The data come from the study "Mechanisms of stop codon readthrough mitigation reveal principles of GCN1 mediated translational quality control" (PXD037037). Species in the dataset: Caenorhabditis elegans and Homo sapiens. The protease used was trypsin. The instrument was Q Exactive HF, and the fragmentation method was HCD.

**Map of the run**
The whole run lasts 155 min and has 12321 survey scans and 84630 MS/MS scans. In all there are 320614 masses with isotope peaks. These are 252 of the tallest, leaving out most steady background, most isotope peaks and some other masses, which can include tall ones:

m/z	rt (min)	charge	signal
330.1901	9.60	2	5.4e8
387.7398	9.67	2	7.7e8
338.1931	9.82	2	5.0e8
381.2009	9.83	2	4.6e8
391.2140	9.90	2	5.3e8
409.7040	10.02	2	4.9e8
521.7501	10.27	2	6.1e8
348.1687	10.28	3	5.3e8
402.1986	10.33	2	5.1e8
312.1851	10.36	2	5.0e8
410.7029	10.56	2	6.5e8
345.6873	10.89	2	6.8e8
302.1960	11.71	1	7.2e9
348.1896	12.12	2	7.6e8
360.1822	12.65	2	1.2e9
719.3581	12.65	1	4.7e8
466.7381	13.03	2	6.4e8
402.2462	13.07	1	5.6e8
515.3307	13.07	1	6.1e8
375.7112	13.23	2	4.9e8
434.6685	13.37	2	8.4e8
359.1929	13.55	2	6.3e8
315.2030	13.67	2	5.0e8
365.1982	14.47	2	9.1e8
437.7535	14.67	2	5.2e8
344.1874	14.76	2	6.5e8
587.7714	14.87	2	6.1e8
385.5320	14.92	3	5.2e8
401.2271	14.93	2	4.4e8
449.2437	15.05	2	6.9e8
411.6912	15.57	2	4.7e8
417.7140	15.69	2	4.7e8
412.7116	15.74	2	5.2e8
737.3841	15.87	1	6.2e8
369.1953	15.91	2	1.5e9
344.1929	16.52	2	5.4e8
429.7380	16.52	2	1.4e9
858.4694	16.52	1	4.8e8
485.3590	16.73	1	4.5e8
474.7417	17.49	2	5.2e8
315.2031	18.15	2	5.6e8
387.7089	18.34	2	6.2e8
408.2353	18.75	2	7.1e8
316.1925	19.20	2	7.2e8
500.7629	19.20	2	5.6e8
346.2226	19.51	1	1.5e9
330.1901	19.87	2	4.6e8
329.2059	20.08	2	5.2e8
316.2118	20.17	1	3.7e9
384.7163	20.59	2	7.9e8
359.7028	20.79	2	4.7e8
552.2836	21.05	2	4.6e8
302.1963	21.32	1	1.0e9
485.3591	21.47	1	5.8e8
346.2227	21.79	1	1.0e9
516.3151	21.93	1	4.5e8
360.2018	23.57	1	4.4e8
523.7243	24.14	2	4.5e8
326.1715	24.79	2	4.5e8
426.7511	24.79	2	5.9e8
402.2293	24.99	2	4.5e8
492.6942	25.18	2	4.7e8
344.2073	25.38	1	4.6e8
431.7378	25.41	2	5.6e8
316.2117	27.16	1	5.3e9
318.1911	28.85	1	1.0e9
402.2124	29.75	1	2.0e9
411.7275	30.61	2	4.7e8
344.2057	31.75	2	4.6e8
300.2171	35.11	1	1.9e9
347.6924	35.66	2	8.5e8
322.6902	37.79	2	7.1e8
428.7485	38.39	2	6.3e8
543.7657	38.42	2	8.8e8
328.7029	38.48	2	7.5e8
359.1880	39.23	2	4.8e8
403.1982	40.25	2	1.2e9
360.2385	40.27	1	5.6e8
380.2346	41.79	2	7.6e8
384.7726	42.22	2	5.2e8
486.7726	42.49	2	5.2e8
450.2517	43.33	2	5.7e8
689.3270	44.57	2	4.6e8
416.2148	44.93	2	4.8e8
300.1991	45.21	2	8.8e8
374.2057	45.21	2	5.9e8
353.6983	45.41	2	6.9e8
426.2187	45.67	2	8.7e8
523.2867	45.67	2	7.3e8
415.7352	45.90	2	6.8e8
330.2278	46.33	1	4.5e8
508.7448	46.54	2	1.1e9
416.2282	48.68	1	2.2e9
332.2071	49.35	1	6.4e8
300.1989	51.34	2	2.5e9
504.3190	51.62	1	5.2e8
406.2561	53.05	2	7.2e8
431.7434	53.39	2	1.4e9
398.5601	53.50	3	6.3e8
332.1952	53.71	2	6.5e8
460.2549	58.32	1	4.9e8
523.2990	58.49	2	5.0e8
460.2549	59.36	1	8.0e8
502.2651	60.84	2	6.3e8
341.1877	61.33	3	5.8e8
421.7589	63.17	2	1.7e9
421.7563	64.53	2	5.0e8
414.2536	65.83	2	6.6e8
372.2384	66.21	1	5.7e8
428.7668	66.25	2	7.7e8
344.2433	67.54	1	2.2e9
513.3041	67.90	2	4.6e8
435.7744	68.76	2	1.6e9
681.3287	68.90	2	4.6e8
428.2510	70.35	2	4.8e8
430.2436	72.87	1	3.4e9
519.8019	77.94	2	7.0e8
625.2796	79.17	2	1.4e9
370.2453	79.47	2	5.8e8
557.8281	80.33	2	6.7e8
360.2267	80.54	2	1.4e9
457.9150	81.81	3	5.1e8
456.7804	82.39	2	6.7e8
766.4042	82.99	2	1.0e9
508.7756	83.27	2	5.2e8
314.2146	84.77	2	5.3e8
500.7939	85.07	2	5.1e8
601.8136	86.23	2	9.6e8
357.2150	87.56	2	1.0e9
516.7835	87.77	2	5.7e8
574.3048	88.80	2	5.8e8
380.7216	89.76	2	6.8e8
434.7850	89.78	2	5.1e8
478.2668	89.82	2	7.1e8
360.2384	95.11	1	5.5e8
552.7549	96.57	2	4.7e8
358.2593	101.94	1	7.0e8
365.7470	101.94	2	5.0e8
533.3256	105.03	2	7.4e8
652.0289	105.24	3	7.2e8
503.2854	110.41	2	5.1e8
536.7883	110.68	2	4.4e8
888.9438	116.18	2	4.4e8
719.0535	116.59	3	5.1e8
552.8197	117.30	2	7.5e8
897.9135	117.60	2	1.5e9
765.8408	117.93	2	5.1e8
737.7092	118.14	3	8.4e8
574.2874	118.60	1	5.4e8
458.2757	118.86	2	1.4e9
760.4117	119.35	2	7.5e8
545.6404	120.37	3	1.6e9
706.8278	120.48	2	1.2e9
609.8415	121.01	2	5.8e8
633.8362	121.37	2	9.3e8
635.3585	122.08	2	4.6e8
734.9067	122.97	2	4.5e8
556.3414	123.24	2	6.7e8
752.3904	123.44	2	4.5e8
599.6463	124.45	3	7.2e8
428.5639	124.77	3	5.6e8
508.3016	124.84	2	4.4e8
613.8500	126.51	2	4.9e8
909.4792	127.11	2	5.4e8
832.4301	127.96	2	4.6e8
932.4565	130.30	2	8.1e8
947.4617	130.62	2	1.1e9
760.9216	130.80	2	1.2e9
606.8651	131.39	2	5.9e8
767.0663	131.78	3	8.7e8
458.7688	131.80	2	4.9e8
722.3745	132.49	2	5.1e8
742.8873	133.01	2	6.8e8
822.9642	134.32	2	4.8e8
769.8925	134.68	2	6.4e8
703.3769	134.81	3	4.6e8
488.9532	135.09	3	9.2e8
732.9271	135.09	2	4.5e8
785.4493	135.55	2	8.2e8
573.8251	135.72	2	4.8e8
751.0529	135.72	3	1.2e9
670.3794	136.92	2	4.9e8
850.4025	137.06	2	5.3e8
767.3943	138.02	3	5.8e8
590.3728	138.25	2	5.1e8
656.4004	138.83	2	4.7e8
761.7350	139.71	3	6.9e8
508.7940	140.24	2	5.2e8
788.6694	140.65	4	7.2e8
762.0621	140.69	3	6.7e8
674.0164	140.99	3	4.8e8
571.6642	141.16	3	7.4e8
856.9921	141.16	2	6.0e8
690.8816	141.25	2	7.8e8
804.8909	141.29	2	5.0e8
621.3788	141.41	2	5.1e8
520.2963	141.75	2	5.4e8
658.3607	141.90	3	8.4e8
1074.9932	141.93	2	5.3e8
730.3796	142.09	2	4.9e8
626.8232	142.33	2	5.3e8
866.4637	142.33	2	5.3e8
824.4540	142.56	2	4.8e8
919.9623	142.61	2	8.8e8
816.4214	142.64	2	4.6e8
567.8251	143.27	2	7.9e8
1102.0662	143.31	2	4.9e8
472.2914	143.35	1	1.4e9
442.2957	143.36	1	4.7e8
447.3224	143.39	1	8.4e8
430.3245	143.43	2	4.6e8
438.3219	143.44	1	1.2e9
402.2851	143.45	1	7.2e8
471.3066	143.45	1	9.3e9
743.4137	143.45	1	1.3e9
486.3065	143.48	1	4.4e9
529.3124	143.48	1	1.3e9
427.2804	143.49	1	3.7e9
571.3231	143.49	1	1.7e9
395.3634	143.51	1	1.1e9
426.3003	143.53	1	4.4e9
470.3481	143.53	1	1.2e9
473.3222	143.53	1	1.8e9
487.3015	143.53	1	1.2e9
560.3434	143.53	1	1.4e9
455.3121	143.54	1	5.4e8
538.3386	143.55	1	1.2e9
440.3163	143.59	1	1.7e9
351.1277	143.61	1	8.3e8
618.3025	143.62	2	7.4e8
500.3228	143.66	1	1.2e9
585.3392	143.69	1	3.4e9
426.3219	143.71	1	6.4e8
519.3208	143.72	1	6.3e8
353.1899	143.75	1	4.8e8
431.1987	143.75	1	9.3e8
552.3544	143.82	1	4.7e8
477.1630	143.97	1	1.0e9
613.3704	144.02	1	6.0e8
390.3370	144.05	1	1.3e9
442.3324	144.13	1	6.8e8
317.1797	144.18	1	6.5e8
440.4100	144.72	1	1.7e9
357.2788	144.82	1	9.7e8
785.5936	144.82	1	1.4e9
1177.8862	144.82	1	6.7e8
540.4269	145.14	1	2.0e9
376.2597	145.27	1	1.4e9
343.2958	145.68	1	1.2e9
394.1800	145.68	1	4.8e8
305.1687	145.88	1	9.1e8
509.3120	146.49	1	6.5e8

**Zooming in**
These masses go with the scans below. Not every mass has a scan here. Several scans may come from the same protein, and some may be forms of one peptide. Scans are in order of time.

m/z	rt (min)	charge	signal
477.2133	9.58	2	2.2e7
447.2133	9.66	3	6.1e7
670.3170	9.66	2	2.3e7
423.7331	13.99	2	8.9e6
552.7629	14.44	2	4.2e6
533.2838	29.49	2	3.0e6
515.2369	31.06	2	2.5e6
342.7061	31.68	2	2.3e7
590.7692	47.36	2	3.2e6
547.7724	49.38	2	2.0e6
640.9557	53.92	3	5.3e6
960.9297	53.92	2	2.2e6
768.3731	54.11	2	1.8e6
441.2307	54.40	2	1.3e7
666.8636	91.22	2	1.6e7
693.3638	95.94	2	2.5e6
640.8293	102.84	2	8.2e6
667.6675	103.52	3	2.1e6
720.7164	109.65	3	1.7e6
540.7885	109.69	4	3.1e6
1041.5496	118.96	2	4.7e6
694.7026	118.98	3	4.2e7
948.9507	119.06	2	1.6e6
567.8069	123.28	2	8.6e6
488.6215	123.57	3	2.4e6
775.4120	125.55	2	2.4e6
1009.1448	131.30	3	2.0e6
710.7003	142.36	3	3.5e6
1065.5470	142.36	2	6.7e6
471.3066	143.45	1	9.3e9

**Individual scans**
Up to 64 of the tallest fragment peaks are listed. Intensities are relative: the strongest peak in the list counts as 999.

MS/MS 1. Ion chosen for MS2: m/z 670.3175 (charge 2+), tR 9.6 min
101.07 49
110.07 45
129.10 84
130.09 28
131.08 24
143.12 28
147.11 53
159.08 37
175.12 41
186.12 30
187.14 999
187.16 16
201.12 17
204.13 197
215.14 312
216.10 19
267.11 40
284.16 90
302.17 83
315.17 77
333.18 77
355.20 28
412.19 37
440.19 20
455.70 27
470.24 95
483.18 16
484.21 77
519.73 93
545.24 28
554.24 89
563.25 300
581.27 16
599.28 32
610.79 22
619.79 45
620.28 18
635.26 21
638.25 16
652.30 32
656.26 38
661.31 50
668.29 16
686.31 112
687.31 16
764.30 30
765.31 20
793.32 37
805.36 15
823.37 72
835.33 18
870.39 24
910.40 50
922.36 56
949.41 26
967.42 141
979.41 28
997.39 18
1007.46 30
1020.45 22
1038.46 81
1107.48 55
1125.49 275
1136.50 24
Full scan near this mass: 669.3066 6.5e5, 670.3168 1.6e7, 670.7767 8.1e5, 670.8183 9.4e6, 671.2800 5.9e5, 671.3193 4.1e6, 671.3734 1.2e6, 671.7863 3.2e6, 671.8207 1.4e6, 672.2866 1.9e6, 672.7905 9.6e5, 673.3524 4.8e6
Identified fragments: 187.14: a2, 215.14: b2, 563.25: y11(2+), 1125.49: y11, 204.13: y2, 967.42: y9, 686.31: y6, 470.24: y4, 519.73: y10(2+), 284.16: b3-18, 554.24: y11-18(2+), 129.10: y1-18, 302.17: b3, 1038.46: y10, 315.17: y3-18, 484.21: y9(2+), 333.18: y3, 823.37: y7, 1107.48: y11-18, 147.11: y1, 661.31: parent-18(2+), 910.40: y8, 110.07: H immonium, 619.79: y12(2+), 267.11: int(EH), 159.08: int(SA), 412.19: y7(2+), 599.28: y5, 186.12: y2-18, 1007.46: b10, 130.09: y1-17, 355.20: b4-18, 455.70: y8(2+), 949.41: y9-18, 131.08: int(SA-28), 870.39: b9, 1136.50: b11, 1020.45: y10-18, 610.79: y12-18(2+), 216.10: int(SAG), 201.12: int(LS), 483.18: int(SEHE), 581.27: y5-18, 805.36: y7-18
Proposed peptide: TLSAGSHSEHEGK - 0.99
Source protein: Cysteine-rich protein 1 (valv-1, Q17522)

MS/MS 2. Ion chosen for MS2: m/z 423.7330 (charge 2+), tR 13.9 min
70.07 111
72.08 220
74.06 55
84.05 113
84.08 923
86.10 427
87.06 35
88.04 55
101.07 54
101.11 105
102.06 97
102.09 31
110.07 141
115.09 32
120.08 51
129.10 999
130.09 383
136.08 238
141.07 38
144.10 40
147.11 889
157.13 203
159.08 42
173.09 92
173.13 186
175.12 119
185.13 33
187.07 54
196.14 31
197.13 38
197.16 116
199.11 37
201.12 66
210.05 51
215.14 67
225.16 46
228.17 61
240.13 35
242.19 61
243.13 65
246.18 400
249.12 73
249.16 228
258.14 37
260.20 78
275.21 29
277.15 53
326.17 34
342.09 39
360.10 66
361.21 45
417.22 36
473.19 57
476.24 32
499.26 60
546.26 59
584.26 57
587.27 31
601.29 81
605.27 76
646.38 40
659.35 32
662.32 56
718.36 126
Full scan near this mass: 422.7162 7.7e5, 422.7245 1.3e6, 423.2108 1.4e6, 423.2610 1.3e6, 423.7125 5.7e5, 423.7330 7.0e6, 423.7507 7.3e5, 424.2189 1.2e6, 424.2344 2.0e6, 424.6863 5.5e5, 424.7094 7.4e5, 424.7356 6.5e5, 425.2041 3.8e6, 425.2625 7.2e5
Identified fragments: 129.10: y1-18, 84.08: K-17 immonium, 147.11: y1, 86.10: L/I immonium, 246.18: y2, 130.09: y1-17, 72.08: V immonium, 718.36: y6, 84.05: E-18 immonium, 101.11: a1, 102.06: E immonium, 601.29: b5, 605.27: y5, 360.10: int(EDD), 242.19: b2, 228.17: y2-18, 584.26: b5-17, 473.19: int(IEDD), 88.04: D immonium, 225.16: b2-17, 361.21: y3, 342.09: int(EDD-18), 476.24: y4, 587.27: y5-18
Proposed peptide: KIEDDVK - 0.50 or KLEDDVK - 0.50
The sequence fits with Ile and with Leu.
Source protein: LUC7-related splicing factor homolog (luc-7L, Q09217)

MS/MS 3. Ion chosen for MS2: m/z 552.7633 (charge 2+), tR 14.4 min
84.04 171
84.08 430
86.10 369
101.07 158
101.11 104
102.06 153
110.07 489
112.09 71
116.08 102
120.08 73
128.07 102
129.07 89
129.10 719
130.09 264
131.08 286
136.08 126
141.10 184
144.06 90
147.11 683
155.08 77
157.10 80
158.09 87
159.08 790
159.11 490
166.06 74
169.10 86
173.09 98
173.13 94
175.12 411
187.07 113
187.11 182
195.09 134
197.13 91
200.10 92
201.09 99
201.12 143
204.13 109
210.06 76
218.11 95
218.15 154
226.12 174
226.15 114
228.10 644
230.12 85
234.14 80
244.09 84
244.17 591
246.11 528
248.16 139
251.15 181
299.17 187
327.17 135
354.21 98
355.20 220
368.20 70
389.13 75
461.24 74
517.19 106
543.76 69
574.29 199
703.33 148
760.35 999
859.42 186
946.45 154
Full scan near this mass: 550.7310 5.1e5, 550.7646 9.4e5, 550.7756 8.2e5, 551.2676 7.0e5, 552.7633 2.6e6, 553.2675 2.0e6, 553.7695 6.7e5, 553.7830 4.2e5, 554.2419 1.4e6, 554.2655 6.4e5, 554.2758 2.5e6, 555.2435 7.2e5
Identified fragments: 760.35: y7, 159.08: b2, 129.10: y1-18, 147.11: y1, 228.10: b3-18, 244.17: y2, 246.11: b3, 159.11: int(SV-28), 84.08: K-17 immonium, 131.08: a2, 130.09: y1-17, 355.20: y3-17, 574.29: y5, 859.42: y8, 187.11: int(SV), 226.12: int(QP), 84.04: E-18 immonium, 101.07: Q immonium, 946.45: y9, 102.06: E immonium, 703.33: y6, 327.17: b4-18, 226.15: y2-18, 187.07: int(GE), 101.11: K immonium, 354.21: y3-18, 218.11: a3, 169.10: int(SV-18), 244.09: int(DQ), 157.10: int(VG), 389.13: int(GESD), 543.76: parent-18(2+)
Proposed peptide: TGSVGESDQPK - 0.99
Source protein: Ammonium transporter (amt-4, Q17663)

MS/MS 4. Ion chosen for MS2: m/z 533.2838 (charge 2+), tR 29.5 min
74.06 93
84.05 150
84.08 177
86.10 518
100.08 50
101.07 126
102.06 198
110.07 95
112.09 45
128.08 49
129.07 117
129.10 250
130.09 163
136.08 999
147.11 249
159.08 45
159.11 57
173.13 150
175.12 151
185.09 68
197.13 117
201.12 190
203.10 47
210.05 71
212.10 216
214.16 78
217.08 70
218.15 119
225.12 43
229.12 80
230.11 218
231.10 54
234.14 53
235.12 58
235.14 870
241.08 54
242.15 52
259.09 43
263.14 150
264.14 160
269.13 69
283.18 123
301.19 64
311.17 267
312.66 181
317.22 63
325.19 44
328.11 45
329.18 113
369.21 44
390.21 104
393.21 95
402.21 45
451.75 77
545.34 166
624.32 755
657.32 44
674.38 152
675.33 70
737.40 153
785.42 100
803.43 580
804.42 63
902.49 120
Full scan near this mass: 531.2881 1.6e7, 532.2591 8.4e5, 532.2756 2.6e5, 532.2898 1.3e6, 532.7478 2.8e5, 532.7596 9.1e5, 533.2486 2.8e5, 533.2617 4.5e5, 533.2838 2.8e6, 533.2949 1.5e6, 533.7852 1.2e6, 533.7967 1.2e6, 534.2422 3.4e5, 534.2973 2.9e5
Identified fragments: 136.08: Y immonium, 235.14: a2, 803.43: y6, 86.10: L/I immonium, 129.10: y1-18, 147.11: y1, 102.06: E immonium, 201.12: int(VE-28), 84.08: K-17 immonium, 545.34: y4, 130.09: y1-17, 674.38: y5, 263.14: b2, 84.05: E-18 immonium, 902.49: y7, 329.18: y5-17(2+), 785.42: y6-18, 393.21: y6-18(2+), 229.12: int(VE), 451.75: y7(2+), 241.08: int(EE-18), 231.10: int(EE-28), 112.09: R-17 immonium, 259.09: int(EE)
Proposed peptide: YVEELREK - 0.98
Source protein: LUC7-related splicing factor homolog (luc-7L, Q09217)

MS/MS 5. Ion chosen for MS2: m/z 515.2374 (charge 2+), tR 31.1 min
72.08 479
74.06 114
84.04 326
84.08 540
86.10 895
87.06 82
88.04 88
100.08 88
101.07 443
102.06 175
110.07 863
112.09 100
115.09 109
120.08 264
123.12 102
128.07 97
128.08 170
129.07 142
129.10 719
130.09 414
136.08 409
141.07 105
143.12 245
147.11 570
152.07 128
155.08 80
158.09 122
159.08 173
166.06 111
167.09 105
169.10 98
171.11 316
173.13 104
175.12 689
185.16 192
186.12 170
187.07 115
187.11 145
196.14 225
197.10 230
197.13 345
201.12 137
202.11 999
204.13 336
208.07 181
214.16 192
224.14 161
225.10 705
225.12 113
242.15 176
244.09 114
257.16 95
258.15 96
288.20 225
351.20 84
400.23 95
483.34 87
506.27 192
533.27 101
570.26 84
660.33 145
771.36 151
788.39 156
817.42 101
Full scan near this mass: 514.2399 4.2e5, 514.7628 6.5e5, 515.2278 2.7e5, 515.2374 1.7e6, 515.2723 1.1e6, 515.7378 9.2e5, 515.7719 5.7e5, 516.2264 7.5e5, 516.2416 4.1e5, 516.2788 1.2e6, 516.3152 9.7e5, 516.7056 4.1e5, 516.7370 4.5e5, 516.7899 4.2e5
Identified fragments: no ion series assigned
Proposed peptide: no peptide assigned

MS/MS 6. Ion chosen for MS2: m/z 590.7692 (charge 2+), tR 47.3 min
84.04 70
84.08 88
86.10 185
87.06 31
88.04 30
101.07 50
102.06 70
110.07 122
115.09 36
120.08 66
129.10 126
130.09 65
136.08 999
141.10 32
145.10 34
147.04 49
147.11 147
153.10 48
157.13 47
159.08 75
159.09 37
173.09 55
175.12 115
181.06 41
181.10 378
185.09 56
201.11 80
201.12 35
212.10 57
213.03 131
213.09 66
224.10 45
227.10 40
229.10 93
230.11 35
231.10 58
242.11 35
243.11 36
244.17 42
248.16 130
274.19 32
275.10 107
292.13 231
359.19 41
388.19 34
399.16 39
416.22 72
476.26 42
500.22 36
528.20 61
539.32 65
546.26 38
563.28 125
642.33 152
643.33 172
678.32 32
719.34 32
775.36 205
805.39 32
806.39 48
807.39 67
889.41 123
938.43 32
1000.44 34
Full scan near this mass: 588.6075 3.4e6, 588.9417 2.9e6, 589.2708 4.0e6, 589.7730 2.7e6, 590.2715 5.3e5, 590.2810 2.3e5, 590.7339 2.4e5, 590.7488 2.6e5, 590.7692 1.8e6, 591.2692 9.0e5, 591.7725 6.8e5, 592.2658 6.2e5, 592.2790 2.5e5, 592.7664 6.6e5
Identified fragments: 136.08: Y immonium, 292.13: b2, 775.36: y6, 147.11: y1, 248.16: y2, 129.10: y1-18, 563.28: y4, 889.41: y7, 275.10: b2-17, 84.08: K-17 immonium, 84.04: E-18 immonium, 102.06: E immonium, 213.09: int(PD), 130.09: y1-17, 231.10: int(ET), 212.10: int(NP), 185.09: int(PD-28), 101.07: Q immonium, 359.19: y3-18, 159.09: W immonium, 243.11: int(QN), 388.19: y6(2+), 1000.44: y8-17, 678.32: y5, 87.06: N immonium, 88.04: D immonium
Proposed peptide: YQNPDWETK - 0.99
Source protein: Probable mitochondrial pyruvate carrier 2 (mpc-2, O01578)

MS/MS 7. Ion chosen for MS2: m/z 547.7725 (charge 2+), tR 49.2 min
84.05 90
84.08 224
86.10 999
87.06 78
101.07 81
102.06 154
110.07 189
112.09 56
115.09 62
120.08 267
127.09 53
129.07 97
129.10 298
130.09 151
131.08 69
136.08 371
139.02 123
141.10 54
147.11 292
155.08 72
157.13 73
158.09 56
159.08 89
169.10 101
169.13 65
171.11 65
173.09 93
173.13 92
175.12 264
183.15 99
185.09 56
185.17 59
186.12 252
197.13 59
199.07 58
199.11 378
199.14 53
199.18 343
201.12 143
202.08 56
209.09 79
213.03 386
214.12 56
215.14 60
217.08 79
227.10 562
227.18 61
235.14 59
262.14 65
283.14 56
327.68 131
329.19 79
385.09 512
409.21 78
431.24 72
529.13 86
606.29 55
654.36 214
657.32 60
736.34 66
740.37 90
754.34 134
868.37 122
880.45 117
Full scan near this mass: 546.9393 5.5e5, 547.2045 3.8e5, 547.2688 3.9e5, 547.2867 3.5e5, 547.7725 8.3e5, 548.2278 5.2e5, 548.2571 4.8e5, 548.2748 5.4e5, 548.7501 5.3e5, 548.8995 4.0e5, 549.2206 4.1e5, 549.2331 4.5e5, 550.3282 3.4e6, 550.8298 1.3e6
Identified fragments: 86.10: L/I immonium, 199.18: a2, 129.10: y1-18, 147.11: y1, 120.08: F immonium, 84.08: K-17 immonium, 102.06: E immonium, 130.09: y1-17, 868.37: y7, 84.05: E-18 immonium, 409.21: y3, 87.06: N immonium, 262.14: y2, 227.18: b2
Proposed peptide: IIENSEFDK - 0.98
Source protein: Lipoprotein (CELE_F36H12.5, O76715)

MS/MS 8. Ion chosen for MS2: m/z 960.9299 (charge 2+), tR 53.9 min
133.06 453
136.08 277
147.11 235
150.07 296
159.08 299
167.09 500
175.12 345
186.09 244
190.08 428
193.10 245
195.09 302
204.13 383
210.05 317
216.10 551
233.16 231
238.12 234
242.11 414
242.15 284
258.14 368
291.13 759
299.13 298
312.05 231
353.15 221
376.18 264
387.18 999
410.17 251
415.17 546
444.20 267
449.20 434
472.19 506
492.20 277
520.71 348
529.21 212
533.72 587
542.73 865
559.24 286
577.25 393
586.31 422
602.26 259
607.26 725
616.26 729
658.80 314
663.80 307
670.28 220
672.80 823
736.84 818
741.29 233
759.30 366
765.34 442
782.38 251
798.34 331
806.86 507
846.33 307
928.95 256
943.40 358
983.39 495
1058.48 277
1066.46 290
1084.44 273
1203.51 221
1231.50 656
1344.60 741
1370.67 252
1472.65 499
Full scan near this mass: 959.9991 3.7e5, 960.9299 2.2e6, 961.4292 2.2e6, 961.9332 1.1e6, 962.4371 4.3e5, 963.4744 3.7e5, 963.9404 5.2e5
Identified fragments: 387.18: a4, 542.73: b11(2+), 672.80: b13(2+), 736.84: b14(2+), 291.13: y3, 1344.60: b13, 616.26: b12(2+), 607.26: b12-18(2+), 1231.50: b12, 533.72: b11-18(2+), 216.10: int(GGT), 415.17: b4, 806.86: b16-18(2+), 472.19: b5, 167.09: int(GH-28), 1472.65: b14, 983.39: b10, 133.06: y1, 765.34: b15(2+), 449.20: y5, 190.08: y2, 577.25: y6, 759.30: b8, 663.80: b13-18(2+), 846.33: b9, 195.09: int(GH), 159.08: int(GT), 559.24: y6-18, 242.15: int(LQ), 136.08: Y immonium, 492.20: b10(2+), 1058.48: y10-17, 1084.44: b11, 444.20: a5, 193.10: a2, 186.09: int(QG), 741.29: b8-18, 1203.51: a12, 529.21: b6
Proposed peptide: GYGHGGTESHTFLQGTTGN - 0.99
Source protein: Cysteine-rich protein 1 (valv-1, Q17522)

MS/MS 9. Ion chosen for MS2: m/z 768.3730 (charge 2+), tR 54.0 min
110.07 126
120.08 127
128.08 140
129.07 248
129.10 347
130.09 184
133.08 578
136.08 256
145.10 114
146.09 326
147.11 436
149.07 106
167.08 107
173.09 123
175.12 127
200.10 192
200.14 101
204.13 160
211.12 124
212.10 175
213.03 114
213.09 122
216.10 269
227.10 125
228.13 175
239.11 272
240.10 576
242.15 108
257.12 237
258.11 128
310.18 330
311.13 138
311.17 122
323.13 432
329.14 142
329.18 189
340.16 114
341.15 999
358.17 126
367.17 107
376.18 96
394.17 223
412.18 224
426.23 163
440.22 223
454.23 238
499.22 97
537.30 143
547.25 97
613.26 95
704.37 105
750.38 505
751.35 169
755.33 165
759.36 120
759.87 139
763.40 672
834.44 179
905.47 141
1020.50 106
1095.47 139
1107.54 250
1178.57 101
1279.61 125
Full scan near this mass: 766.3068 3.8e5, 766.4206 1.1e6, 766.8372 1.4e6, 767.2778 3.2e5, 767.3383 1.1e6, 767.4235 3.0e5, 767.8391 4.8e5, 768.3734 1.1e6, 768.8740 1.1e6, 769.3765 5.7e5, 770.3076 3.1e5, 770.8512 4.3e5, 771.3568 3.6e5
Identified fragments: 341.15: b3-17, 763.40: y6, 240.10: b2-17, 147.11: y1, 129.10: y1-18, 310.18: y2, 239.11: b2-18, 136.08: Y immonium, 1107.54: y10, 454.23: int(PENI), 257.12: b2, 412.18: b4-17, 130.09: y1-17, 834.44: y7, 228.13: int(NI), 755.33: b8-18, 537.30: y4, 905.47: y8, 759.87: parent-18(2+)+i, 1095.47: b11-18, 258.11: int(DAA), 358.17: b3, 227.10: int(PE), 1279.61: y12, 173.09: int(TA), 759.36: parent-18(2+), 340.16: b3-18, 145.10: int(TA-28), 1020.50: y9, 200.14: int(NI-28), 1178.57: y11, 499.22: b5-17, 613.26: b6-18
Proposed peptide: QQTASDAAPENIYK - 0.99
Source protein: Protein isy-1 (isy-1, Q20716)

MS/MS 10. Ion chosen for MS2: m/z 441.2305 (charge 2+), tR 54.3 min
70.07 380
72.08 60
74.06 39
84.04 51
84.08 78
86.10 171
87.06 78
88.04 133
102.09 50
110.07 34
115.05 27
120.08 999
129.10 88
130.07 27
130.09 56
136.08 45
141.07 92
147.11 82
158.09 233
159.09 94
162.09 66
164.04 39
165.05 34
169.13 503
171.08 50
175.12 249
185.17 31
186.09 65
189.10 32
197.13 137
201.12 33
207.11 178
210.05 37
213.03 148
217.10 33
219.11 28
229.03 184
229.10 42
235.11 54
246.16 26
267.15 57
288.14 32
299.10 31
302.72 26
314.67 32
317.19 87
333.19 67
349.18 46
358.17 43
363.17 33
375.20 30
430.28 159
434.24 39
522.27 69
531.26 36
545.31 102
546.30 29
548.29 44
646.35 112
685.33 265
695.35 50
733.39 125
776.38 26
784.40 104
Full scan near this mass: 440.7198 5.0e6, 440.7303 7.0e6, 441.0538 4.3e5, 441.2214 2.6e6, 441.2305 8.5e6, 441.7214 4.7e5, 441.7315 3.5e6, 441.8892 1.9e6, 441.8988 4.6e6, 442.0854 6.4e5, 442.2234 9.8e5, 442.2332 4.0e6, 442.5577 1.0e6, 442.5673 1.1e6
Identified fragments: 120.08: F immonium, 169.13: a2, 70.07: P immonium, 685.33: y5, 175.12: y1, 158.09: y1-17, 197.13: b2, 784.40: y6, 522.27: y4, 72.08: V immonium, 84.04: E-18 immonium, 136.08: Y immonium, 358.17: y3-17, 375.20: y3, 219.11: int(FA)
Proposed peptide: PVYFAER - 0.95
Source protein: Cysteine-rich protein 1 (valv-1, Q17522)

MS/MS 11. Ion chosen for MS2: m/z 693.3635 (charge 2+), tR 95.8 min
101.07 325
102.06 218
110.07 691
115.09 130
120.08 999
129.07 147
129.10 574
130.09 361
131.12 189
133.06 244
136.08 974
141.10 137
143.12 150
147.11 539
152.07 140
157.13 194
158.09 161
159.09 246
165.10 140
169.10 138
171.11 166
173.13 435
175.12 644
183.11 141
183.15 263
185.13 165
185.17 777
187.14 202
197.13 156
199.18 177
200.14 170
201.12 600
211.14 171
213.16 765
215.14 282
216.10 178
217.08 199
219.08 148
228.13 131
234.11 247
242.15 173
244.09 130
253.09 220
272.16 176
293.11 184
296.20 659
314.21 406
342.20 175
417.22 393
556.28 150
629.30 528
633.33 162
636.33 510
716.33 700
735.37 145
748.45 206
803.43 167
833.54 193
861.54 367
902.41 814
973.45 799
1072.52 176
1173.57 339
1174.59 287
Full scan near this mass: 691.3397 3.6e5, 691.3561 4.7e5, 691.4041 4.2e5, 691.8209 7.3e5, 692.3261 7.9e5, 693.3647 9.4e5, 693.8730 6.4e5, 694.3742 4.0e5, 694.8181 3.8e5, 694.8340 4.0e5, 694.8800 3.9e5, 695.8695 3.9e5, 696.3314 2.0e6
Identified fragments: 902.41: y7, 973.45: y8, 185.17: a2, 213.16: b2, 716.33: y6, 296.20: b3-18, 175.12: y1, 629.30: y5, 314.21: b3, 417.22: y3, 1173.57: y10, 101.07: Q immonium, 159.09: W immonium, 1072.52: y9, 272.16: int(TVA), 158.09: y1-17
Proposed peptide: VLTVAWSPDNQR - 0.99
Source protein: Anaphase-promoting complex subunit 4-like WD40 domain-containing protein (aipl-1, O17939)

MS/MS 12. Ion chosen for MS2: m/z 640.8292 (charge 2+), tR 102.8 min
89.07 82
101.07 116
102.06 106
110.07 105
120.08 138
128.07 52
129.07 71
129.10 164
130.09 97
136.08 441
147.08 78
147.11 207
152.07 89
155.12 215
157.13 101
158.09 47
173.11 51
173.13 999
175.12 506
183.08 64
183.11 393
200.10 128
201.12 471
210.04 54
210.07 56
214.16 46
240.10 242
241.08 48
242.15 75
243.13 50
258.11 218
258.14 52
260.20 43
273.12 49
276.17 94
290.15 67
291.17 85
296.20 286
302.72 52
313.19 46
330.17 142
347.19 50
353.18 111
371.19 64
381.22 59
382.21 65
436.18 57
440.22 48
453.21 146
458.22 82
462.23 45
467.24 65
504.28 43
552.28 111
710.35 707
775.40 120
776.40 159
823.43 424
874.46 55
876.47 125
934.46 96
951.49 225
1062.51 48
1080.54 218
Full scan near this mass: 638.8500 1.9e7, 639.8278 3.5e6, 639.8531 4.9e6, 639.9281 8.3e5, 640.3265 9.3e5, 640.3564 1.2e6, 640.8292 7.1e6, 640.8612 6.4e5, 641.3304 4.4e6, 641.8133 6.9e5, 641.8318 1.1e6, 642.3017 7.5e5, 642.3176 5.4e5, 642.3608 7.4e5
Identified fragments: 173.13: a2, 710.35: y6, 175.12: y1, 201.12: b2, 136.08: Y immonium, 823.43: y7, 183.11: b2-18, 240.10: int(EQ-18), 951.49: y8, 258.11: int(EQ), 1080.54: y9, 453.21: y3, 330.17: b3, 101.07: Q immonium, 552.28: y4, 353.18: int(LEQ-18), 102.06: E immonium, 934.46: y8-17, 458.22: b4, 242.15: int(QL), 290.15: y2, 467.24: y8-18(2+), 371.19: int(LEQ), 436.18: y3-17, 243.13: int(LE), 273.12: y2-17, 440.22: b4-18, 158.09: y1-17, 313.19: int(QLA), 214.16: int(QL-28)
Proposed peptide: SLEQLASVYDR - 0.50 or SIEQLASVYDR - 0.50
The sequence fits with Ile and with Leu.
Source protein: Ammonium transporter (amt-4, Q17663)

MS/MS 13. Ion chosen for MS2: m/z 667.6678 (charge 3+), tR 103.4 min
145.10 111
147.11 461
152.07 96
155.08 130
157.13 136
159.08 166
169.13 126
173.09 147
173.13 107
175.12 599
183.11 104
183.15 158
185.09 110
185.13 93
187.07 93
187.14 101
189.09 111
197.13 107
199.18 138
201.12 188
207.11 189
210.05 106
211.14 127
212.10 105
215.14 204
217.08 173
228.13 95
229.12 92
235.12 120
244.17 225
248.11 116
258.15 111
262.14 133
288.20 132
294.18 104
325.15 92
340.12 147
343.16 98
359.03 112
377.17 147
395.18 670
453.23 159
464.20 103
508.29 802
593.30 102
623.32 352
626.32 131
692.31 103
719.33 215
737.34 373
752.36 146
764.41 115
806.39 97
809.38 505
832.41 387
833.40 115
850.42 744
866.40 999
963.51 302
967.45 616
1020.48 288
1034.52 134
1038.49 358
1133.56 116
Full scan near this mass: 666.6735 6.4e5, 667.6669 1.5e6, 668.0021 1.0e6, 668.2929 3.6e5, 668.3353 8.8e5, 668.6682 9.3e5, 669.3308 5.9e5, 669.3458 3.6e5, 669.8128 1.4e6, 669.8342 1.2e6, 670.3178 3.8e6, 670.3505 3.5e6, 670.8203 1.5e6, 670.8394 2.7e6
Identified fragments: 866.40: y8, 508.29: y4, 850.42: b8, 395.18: b3, 967.45: y9, 175.12: y1, 809.38: y7, 832.41: b8-18, 737.34: b7, 1038.49: y10, 623.32: y5, 963.51: b9, 1020.48: y10-18, 719.33: b7-18, 215.14: int(TI), 159.08: int(GT), 173.09: int(AT), 377.17: b3-18, 752.36: y6, 157.13: int(IA-28), 288.20: y2, 155.08: int(AT-18), 235.12: int(HP), 1133.56: y11-18, 189.09: b3-18(2+), 145.10: int(AT-28), 185.09: int(PS), 197.13: int(TI-18), 187.14: int(TI-28), 343.16: int(PSGT), 187.07: int(GE), 185.13: int(IA)
Proposed peptide: AWHPSGTIIATGGEDGYIR - 0.99
Source protein: Eukaryotic translation initiation factor 3 subunit I (eif-3.I, Q965S8)

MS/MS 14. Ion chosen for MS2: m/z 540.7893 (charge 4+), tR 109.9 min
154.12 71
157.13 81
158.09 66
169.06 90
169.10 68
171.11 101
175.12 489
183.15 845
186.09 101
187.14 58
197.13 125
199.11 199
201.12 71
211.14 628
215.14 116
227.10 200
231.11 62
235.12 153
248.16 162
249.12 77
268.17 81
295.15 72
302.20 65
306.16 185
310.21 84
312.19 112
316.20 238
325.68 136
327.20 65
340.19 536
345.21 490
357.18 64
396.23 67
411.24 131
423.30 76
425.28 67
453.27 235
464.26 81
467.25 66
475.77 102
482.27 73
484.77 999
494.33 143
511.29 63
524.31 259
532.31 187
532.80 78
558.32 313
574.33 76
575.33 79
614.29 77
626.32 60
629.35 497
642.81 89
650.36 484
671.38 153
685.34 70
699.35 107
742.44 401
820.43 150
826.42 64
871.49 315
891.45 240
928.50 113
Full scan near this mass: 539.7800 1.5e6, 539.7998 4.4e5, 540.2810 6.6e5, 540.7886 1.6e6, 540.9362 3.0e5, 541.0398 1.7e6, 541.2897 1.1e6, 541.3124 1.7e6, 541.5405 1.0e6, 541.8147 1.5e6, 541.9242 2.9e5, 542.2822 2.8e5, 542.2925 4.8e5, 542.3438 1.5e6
Identified fragments: 183.15: a2, 211.14: b2, 345.21: y3, 650.36: y6, 306.16: int(PAH), 248.16: y2, 325.68: y6(2+), 699.35: b13(2+), 464.26: y4-18, 268.17: int(PLG), 482.27: y4, 396.23: int(PLGQ), 327.20: y3-18, 826.42: y15(2+), 626.32: y11(2+)
Proposed peptide: LPLGQATIDHFM[Oxidation]GLPAHPTK - 0.90
Source protein: a variant or close relative of glutamine synthetase (gln-5, Q9XVU2)

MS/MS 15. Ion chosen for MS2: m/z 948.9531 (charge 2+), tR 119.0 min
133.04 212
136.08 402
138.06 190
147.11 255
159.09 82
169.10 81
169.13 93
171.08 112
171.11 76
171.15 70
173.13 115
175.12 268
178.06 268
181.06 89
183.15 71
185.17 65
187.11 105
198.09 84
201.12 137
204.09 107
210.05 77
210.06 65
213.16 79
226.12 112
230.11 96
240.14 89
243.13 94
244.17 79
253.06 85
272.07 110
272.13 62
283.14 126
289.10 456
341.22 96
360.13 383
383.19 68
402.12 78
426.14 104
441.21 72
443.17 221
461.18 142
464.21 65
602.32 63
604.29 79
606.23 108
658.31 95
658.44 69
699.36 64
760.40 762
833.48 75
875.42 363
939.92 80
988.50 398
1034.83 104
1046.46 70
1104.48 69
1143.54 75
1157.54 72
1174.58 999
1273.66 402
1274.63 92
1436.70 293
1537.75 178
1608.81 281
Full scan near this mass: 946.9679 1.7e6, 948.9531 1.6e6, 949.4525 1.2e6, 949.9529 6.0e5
Identified fragments: 1174.58: y10, 760.40: y7, 289.10: b2, 136.08: Y immonium, 1273.66: y11, 988.50: y9, 360.13: b3, 875.42: y8, 1436.70: y12, 1608.81: y14, 175.12: y1, 443.17: b4-18, 133.04: a1, 1537.75: y13, 461.18: b4, 272.07: b2-17, 606.23: b5-18, 159.09: W immonium, 1157.54: y10-17, 464.21: int(QATY), 602.32: y5
Proposed peptide: C[Carbamidomethyl]QATYVWIDGTGEQLR - 0.99
Source protein: glutamine synthetase (gln-5, Q9XVU2)

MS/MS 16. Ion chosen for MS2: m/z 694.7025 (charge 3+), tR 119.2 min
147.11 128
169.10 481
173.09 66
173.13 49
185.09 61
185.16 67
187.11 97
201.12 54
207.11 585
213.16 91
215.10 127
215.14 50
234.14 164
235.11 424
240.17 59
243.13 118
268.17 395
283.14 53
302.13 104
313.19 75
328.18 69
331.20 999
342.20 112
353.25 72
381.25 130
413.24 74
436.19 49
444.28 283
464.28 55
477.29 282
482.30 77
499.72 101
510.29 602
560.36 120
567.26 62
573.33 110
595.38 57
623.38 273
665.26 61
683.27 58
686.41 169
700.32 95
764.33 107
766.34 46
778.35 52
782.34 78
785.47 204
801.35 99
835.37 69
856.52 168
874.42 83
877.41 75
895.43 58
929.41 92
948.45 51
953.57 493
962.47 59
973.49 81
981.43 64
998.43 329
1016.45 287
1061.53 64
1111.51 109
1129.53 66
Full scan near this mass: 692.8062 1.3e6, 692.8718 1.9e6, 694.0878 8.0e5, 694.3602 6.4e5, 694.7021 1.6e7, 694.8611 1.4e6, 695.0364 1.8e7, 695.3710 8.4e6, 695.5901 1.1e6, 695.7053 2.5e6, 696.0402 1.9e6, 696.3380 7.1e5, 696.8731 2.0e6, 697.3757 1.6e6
Identified fragments: 331.20: y3, 510.29: int(PAVLE), 207.11: a2, 953.57: y9, 169.10: int(PA), 235.11: b2, 268.17: int(PAV), 998.43: b9-18, 1016.45: b9, 444.28: y4, 477.29: y9(2+), 623.38: int(PAVLEI), 785.47: y7, 686.41: y6, 856.52: y8, 234.14: y2, 381.25: int(IPAV), 147.11: y1, 215.10: int(VD), 243.13: int(LE), 342.20: int(VLE), 573.33: y5, 1111.51: b10-18, 499.72: b9-18(2+), 801.35: b7, 187.11: int(VD-28), 929.41: b8, 213.16: int(VL), 313.19: y3-18, 413.24: int(AVLE), 185.16: int(VL-28), 1129.53: b10, 185.09: int(PS), 683.27: b6-17, 201.12: int(SI), 215.14: int(LE-28), 173.13: int(SI-28)
Proposed peptide: YAVDNHTQSIPAVLEIPSK - 0.99
Source protein: Probable V-type proton ATPase subunit F (vha-9, Q23680)

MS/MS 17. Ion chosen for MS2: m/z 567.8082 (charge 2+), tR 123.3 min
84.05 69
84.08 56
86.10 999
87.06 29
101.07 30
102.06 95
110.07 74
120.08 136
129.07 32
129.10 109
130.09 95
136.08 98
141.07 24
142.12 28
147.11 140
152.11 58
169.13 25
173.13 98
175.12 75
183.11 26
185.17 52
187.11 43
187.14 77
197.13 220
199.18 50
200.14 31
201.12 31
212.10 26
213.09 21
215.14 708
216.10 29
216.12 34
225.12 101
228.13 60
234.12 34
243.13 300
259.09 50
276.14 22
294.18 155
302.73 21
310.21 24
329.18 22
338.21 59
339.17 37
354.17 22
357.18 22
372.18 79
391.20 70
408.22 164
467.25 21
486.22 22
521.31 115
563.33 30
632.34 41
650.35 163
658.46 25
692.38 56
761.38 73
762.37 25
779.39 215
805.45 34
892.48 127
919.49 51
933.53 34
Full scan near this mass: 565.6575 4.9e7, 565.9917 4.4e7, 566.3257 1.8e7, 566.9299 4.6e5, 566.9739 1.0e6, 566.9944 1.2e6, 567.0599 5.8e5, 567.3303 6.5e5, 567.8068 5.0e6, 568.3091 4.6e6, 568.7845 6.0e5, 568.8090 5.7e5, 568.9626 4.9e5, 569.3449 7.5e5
Identified fragments: 86.10: L/I immonium, 215.14: a2, 243.13: b2, 779.39: y6, 408.22: y3, 650.35: y5, 294.18: y2, 147.11: y1, 120.08: F immonium, 892.48: y7, 521.31: y4, 129.10: y1-18, 225.12: b2-18, 130.09: y1-17, 102.06: a1, 372.18: int(LEE), 761.38: y6-18, 391.20: y3-17, 84.05: E-18 immonium, 228.13: int(LN), 338.21: b3-18, 84.08: K-17 immonium, 259.09: int(EE), 632.34: y5-18, 339.17: int(ELN-18), 200.14: int(LN-28), 87.06: N immonium, 762.37: y6-17, 354.17: int(LEE-18), 357.18: int(ELN), 486.22: int(EELN), 467.25: b4-18
Proposed peptide: ELLEELNFK - 0.99
Source protein: MATH domain-containing protein (pqn-87, G2HK03)

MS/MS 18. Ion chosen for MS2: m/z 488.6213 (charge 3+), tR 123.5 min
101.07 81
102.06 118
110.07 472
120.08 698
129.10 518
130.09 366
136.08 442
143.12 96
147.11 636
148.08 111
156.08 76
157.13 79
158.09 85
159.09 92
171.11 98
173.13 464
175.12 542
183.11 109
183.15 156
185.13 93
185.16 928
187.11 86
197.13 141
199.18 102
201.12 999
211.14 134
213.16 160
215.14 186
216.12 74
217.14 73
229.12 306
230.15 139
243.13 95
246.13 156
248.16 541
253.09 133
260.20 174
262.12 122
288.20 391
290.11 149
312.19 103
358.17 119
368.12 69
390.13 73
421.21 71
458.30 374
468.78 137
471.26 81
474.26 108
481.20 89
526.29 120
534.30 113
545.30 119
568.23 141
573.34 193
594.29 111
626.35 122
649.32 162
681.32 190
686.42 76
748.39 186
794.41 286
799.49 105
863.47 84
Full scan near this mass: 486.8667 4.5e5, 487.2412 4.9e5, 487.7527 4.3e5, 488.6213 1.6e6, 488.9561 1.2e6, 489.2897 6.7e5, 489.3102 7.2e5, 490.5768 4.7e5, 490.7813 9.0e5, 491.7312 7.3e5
Identified fragments: 185.16: a2, 147.11: y1, 248.16: y2, 129.10: y1-18, 110.07: H immonium, 458.30: y4, 130.09: y1-17, 213.16: b2, 230.15: y2-18, 468.78: y8(2+), 626.35: y11(2+), 526.29: y9(2+), 799.49: y7, 312.19: int(PIT), 481.20: int(IDHD), 368.12: int(DHD)
Proposed peptide: VISIDHDLLPITK - 0.99
Source protein: LONg (lon-2, Q18530)

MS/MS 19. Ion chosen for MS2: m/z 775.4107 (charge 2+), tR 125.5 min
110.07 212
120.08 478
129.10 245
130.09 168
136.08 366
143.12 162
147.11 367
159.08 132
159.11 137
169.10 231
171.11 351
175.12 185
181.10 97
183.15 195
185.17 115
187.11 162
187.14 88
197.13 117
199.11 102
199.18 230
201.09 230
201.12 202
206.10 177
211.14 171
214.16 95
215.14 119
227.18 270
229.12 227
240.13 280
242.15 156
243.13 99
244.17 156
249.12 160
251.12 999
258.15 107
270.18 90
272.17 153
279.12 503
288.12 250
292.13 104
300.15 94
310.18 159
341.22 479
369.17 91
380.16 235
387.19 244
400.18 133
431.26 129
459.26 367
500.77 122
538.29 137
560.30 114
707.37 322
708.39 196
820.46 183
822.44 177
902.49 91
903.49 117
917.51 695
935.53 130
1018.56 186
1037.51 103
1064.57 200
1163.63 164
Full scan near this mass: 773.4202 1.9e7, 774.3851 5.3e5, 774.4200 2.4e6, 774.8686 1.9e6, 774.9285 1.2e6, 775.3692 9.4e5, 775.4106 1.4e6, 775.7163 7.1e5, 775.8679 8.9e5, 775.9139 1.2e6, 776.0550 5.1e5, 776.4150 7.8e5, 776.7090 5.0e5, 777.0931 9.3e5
Identified fragments: 917.51: y8-18, 459.26: y8-18(2+), 147.11: y1, 136.08: Y immonium, 240.13: b3-18, 288.12: int(SAE), 129.10: y1-18, 387.19: b4, 169.10: b2-18, 1064.57: y9, 708.39: y6, 822.44: y7, 130.09: y1-17, 1163.63: y10, 187.11: b2, 310.18: y2, 159.11: a2, 538.29: y4, 400.18: int(NGLD), 935.53: y8, 258.15: b3, 300.15: int(AEV), 369.17: b4-18
Proposed peptide: VSAEVEINGLDIYK - 0.99
Source protein: Ammonium transporter (amt-4, Q17663)

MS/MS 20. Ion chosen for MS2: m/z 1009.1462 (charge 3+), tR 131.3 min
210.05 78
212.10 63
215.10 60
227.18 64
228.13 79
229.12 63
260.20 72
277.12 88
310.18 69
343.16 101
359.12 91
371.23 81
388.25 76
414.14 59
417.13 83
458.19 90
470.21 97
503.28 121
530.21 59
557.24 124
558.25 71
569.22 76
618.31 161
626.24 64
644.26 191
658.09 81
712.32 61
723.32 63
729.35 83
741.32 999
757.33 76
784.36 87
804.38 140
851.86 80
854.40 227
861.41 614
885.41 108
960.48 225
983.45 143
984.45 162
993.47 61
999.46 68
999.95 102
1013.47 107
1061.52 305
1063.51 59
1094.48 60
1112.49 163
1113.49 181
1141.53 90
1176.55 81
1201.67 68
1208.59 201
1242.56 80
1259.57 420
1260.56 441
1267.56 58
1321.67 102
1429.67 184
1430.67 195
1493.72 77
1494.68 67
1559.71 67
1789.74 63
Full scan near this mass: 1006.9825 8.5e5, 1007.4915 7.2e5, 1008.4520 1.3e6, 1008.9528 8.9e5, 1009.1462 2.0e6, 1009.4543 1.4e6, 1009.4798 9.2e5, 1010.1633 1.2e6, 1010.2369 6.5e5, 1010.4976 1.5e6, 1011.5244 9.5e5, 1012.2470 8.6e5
Identified fragments: 861.41: y7, 1061.52: y9, 960.48: y8, 1208.59: y10, 618.31: y5, 804.38: y6, 503.28: y4, 885.41: b8, 1013.47: b10, 1321.67: y11, 1141.53: b11, 784.36: b7, 371.23: y3-17, 1242.56: b12, 851.86: b17(2+), 1493.72: y13, 757.33: b15-17(2+), 388.25: y3, 260.20: y2, 212.10: b4(2+)
Proposed peptide: SPHTTM[Oxidation]ITGAQTSSNGDLFTVGWDDQLK isolated at M+2 - 0.85 or SP[Oxidation]HTTMITGAQTSSNGDLFTVGWDDQLK isolated at M+2 - 0.05
The fragments leave the site open.
Source protein: Anaphase-promoting complex subunit 4-like WD40 domain-containing protein (aipl-1, O17939)

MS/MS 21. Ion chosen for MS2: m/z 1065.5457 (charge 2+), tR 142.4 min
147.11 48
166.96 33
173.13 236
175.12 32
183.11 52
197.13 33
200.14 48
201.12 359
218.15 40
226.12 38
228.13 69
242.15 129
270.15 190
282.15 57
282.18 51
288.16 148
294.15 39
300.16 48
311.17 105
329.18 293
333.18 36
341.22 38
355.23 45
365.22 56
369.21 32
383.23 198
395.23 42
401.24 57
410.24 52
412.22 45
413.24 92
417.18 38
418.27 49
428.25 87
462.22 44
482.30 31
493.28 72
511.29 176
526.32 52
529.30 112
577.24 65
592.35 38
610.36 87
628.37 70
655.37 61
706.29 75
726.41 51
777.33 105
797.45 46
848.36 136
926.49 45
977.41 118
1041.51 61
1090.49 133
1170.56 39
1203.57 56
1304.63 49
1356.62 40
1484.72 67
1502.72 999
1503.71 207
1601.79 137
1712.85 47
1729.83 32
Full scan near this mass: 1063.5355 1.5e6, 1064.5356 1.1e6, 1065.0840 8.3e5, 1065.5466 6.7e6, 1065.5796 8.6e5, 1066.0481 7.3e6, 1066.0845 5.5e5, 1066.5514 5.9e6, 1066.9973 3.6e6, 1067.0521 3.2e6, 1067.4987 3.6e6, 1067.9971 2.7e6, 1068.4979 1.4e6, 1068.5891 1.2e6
Identified fragments: 1502.72: y14, 201.12: b2, 329.18: int(SLQ), 173.13: a2, 383.23: b4-18, 270.15: b3-18, 511.29: b5-18, 288.16: b3, 1601.79: y15, 848.36: y8, 1090.49: y10, 242.15: int(LQ), 977.41: y9, 529.30: b5, 311.17: int(SLQ-18), 777.33: y7, 413.24: int(PTTI), 428.25: int(VSLQ), 610.36: b6-18, 706.29: y6, 628.37: b6, 228.13: int(QV), 1484.72: y14-18, 577.24: y5, 655.37: int(PTTIIE), 282.15: int(PTT-18), 401.24: b4, 1203.57: y11, 526.32: int(PTTII), 183.11: b2-18, 1304.63: y12, 147.11: y1, 200.14: int(QV-28), 300.16: int(PTT), 462.22: y4, 341.22: int(LQV), 333.18: y3, 197.13: int(VP), 1729.83: y16
Proposed peptide: TVSLQVPTTIIEAAEDEADK - 0.99
Source protein: Ammonium transporter (amt-4, Q17663)

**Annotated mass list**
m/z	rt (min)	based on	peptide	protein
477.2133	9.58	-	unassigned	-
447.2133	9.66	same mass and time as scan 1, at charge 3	TLSAGSHSEHEGK	valv-1
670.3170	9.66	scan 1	TLSAGSHSEHEGK	valv-1
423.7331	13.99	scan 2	KIEDDVK (I or L uncertain)	luc-7L
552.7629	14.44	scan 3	TGSVGESDQPK	amt-4
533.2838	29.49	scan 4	YVEELREK	luc-7L
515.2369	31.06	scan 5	unassigned	-
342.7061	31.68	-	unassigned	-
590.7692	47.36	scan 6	YQNPDWETK	mpc-2
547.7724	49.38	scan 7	IIENSEFDK	Lipoprotein (O76715)
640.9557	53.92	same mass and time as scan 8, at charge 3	GYGHGGTESHTFLQGTTGN	valv-1
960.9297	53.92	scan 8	GYGHGGTESHTFLQGTTGN	valv-1
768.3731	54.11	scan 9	QQTASDAAPENIYK	isy-1
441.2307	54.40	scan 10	PVYFAER	valv-1
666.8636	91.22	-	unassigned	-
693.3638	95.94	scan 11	VLTVAWSPDNQR	aipl-1
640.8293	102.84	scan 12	SLEQLASVYDR (I or L uncertain)	amt-4
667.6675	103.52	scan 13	AWHPSGTIIATGGEDGYIR	eif-3.I
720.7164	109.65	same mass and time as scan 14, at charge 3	LPLGQATIDHFM[Oxidation]GLPAHPTK	a variant or close relative of gln-5
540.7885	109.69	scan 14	LPLGQATIDHFM[Oxidation]GLPAHPTK	a variant or close relative of gln-5
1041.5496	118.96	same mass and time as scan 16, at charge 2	YAVDNHTQSIPAVLEIPSK	vha-9
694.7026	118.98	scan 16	YAVDNHTQSIPAVLEIPSK	vha-9
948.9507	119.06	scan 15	C[Carbamidomethyl]QATYVWIDGTGEQLR	gln-5
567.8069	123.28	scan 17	ELLEELNFK	pqn-87
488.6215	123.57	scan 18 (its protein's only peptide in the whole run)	VISIDHDLLPITK	lon-2 (rests on one peptide)
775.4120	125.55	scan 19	VSAEVEINGLDIYK	amt-4
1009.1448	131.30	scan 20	SPHTTM[Oxidation]ITGAQTSSNGDLFTVGWDDQLK isolated at M+2 (site uncertain)	aipl-1
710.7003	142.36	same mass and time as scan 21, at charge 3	TVSLQVPTTIIEAAEDEADK	amt-4
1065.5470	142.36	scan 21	TVSLQVPTTIIEAAEDEADK	amt-4
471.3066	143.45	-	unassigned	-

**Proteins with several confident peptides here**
- Scans 1, 8 and 10: 3 peptides of Cysteine-rich protein 1 (valv-1, Q17522). These scans cover residues 10-16, 39-51 and 66-84 of its 84 residues.
- Scans 2 and 4: 2 peptides of LUC7-related splicing factor homolog (luc-7L, Q09217). These scans cover residues 106-112 and 158-165 of its 313 residues.
- Scans 3, 12, 19 and 21: 4 peptides of Ammonium transporter (amt-4, Q17663). These scans cover residues 429-442, 490-511 and 551-570 of its 577 residues.
- Scans 11 and 20: 2 peptides of Anaphase-promoting complex subunit 4-like WD40 domain-containing protein (aipl-1, O17939). These scans cover residues 360-387 and 528-539 of its 600 residues.
- Scans 14 and 15: 2 peptides of glutamine synthetase (gln-5, Q9XVU2) or of its close relatives.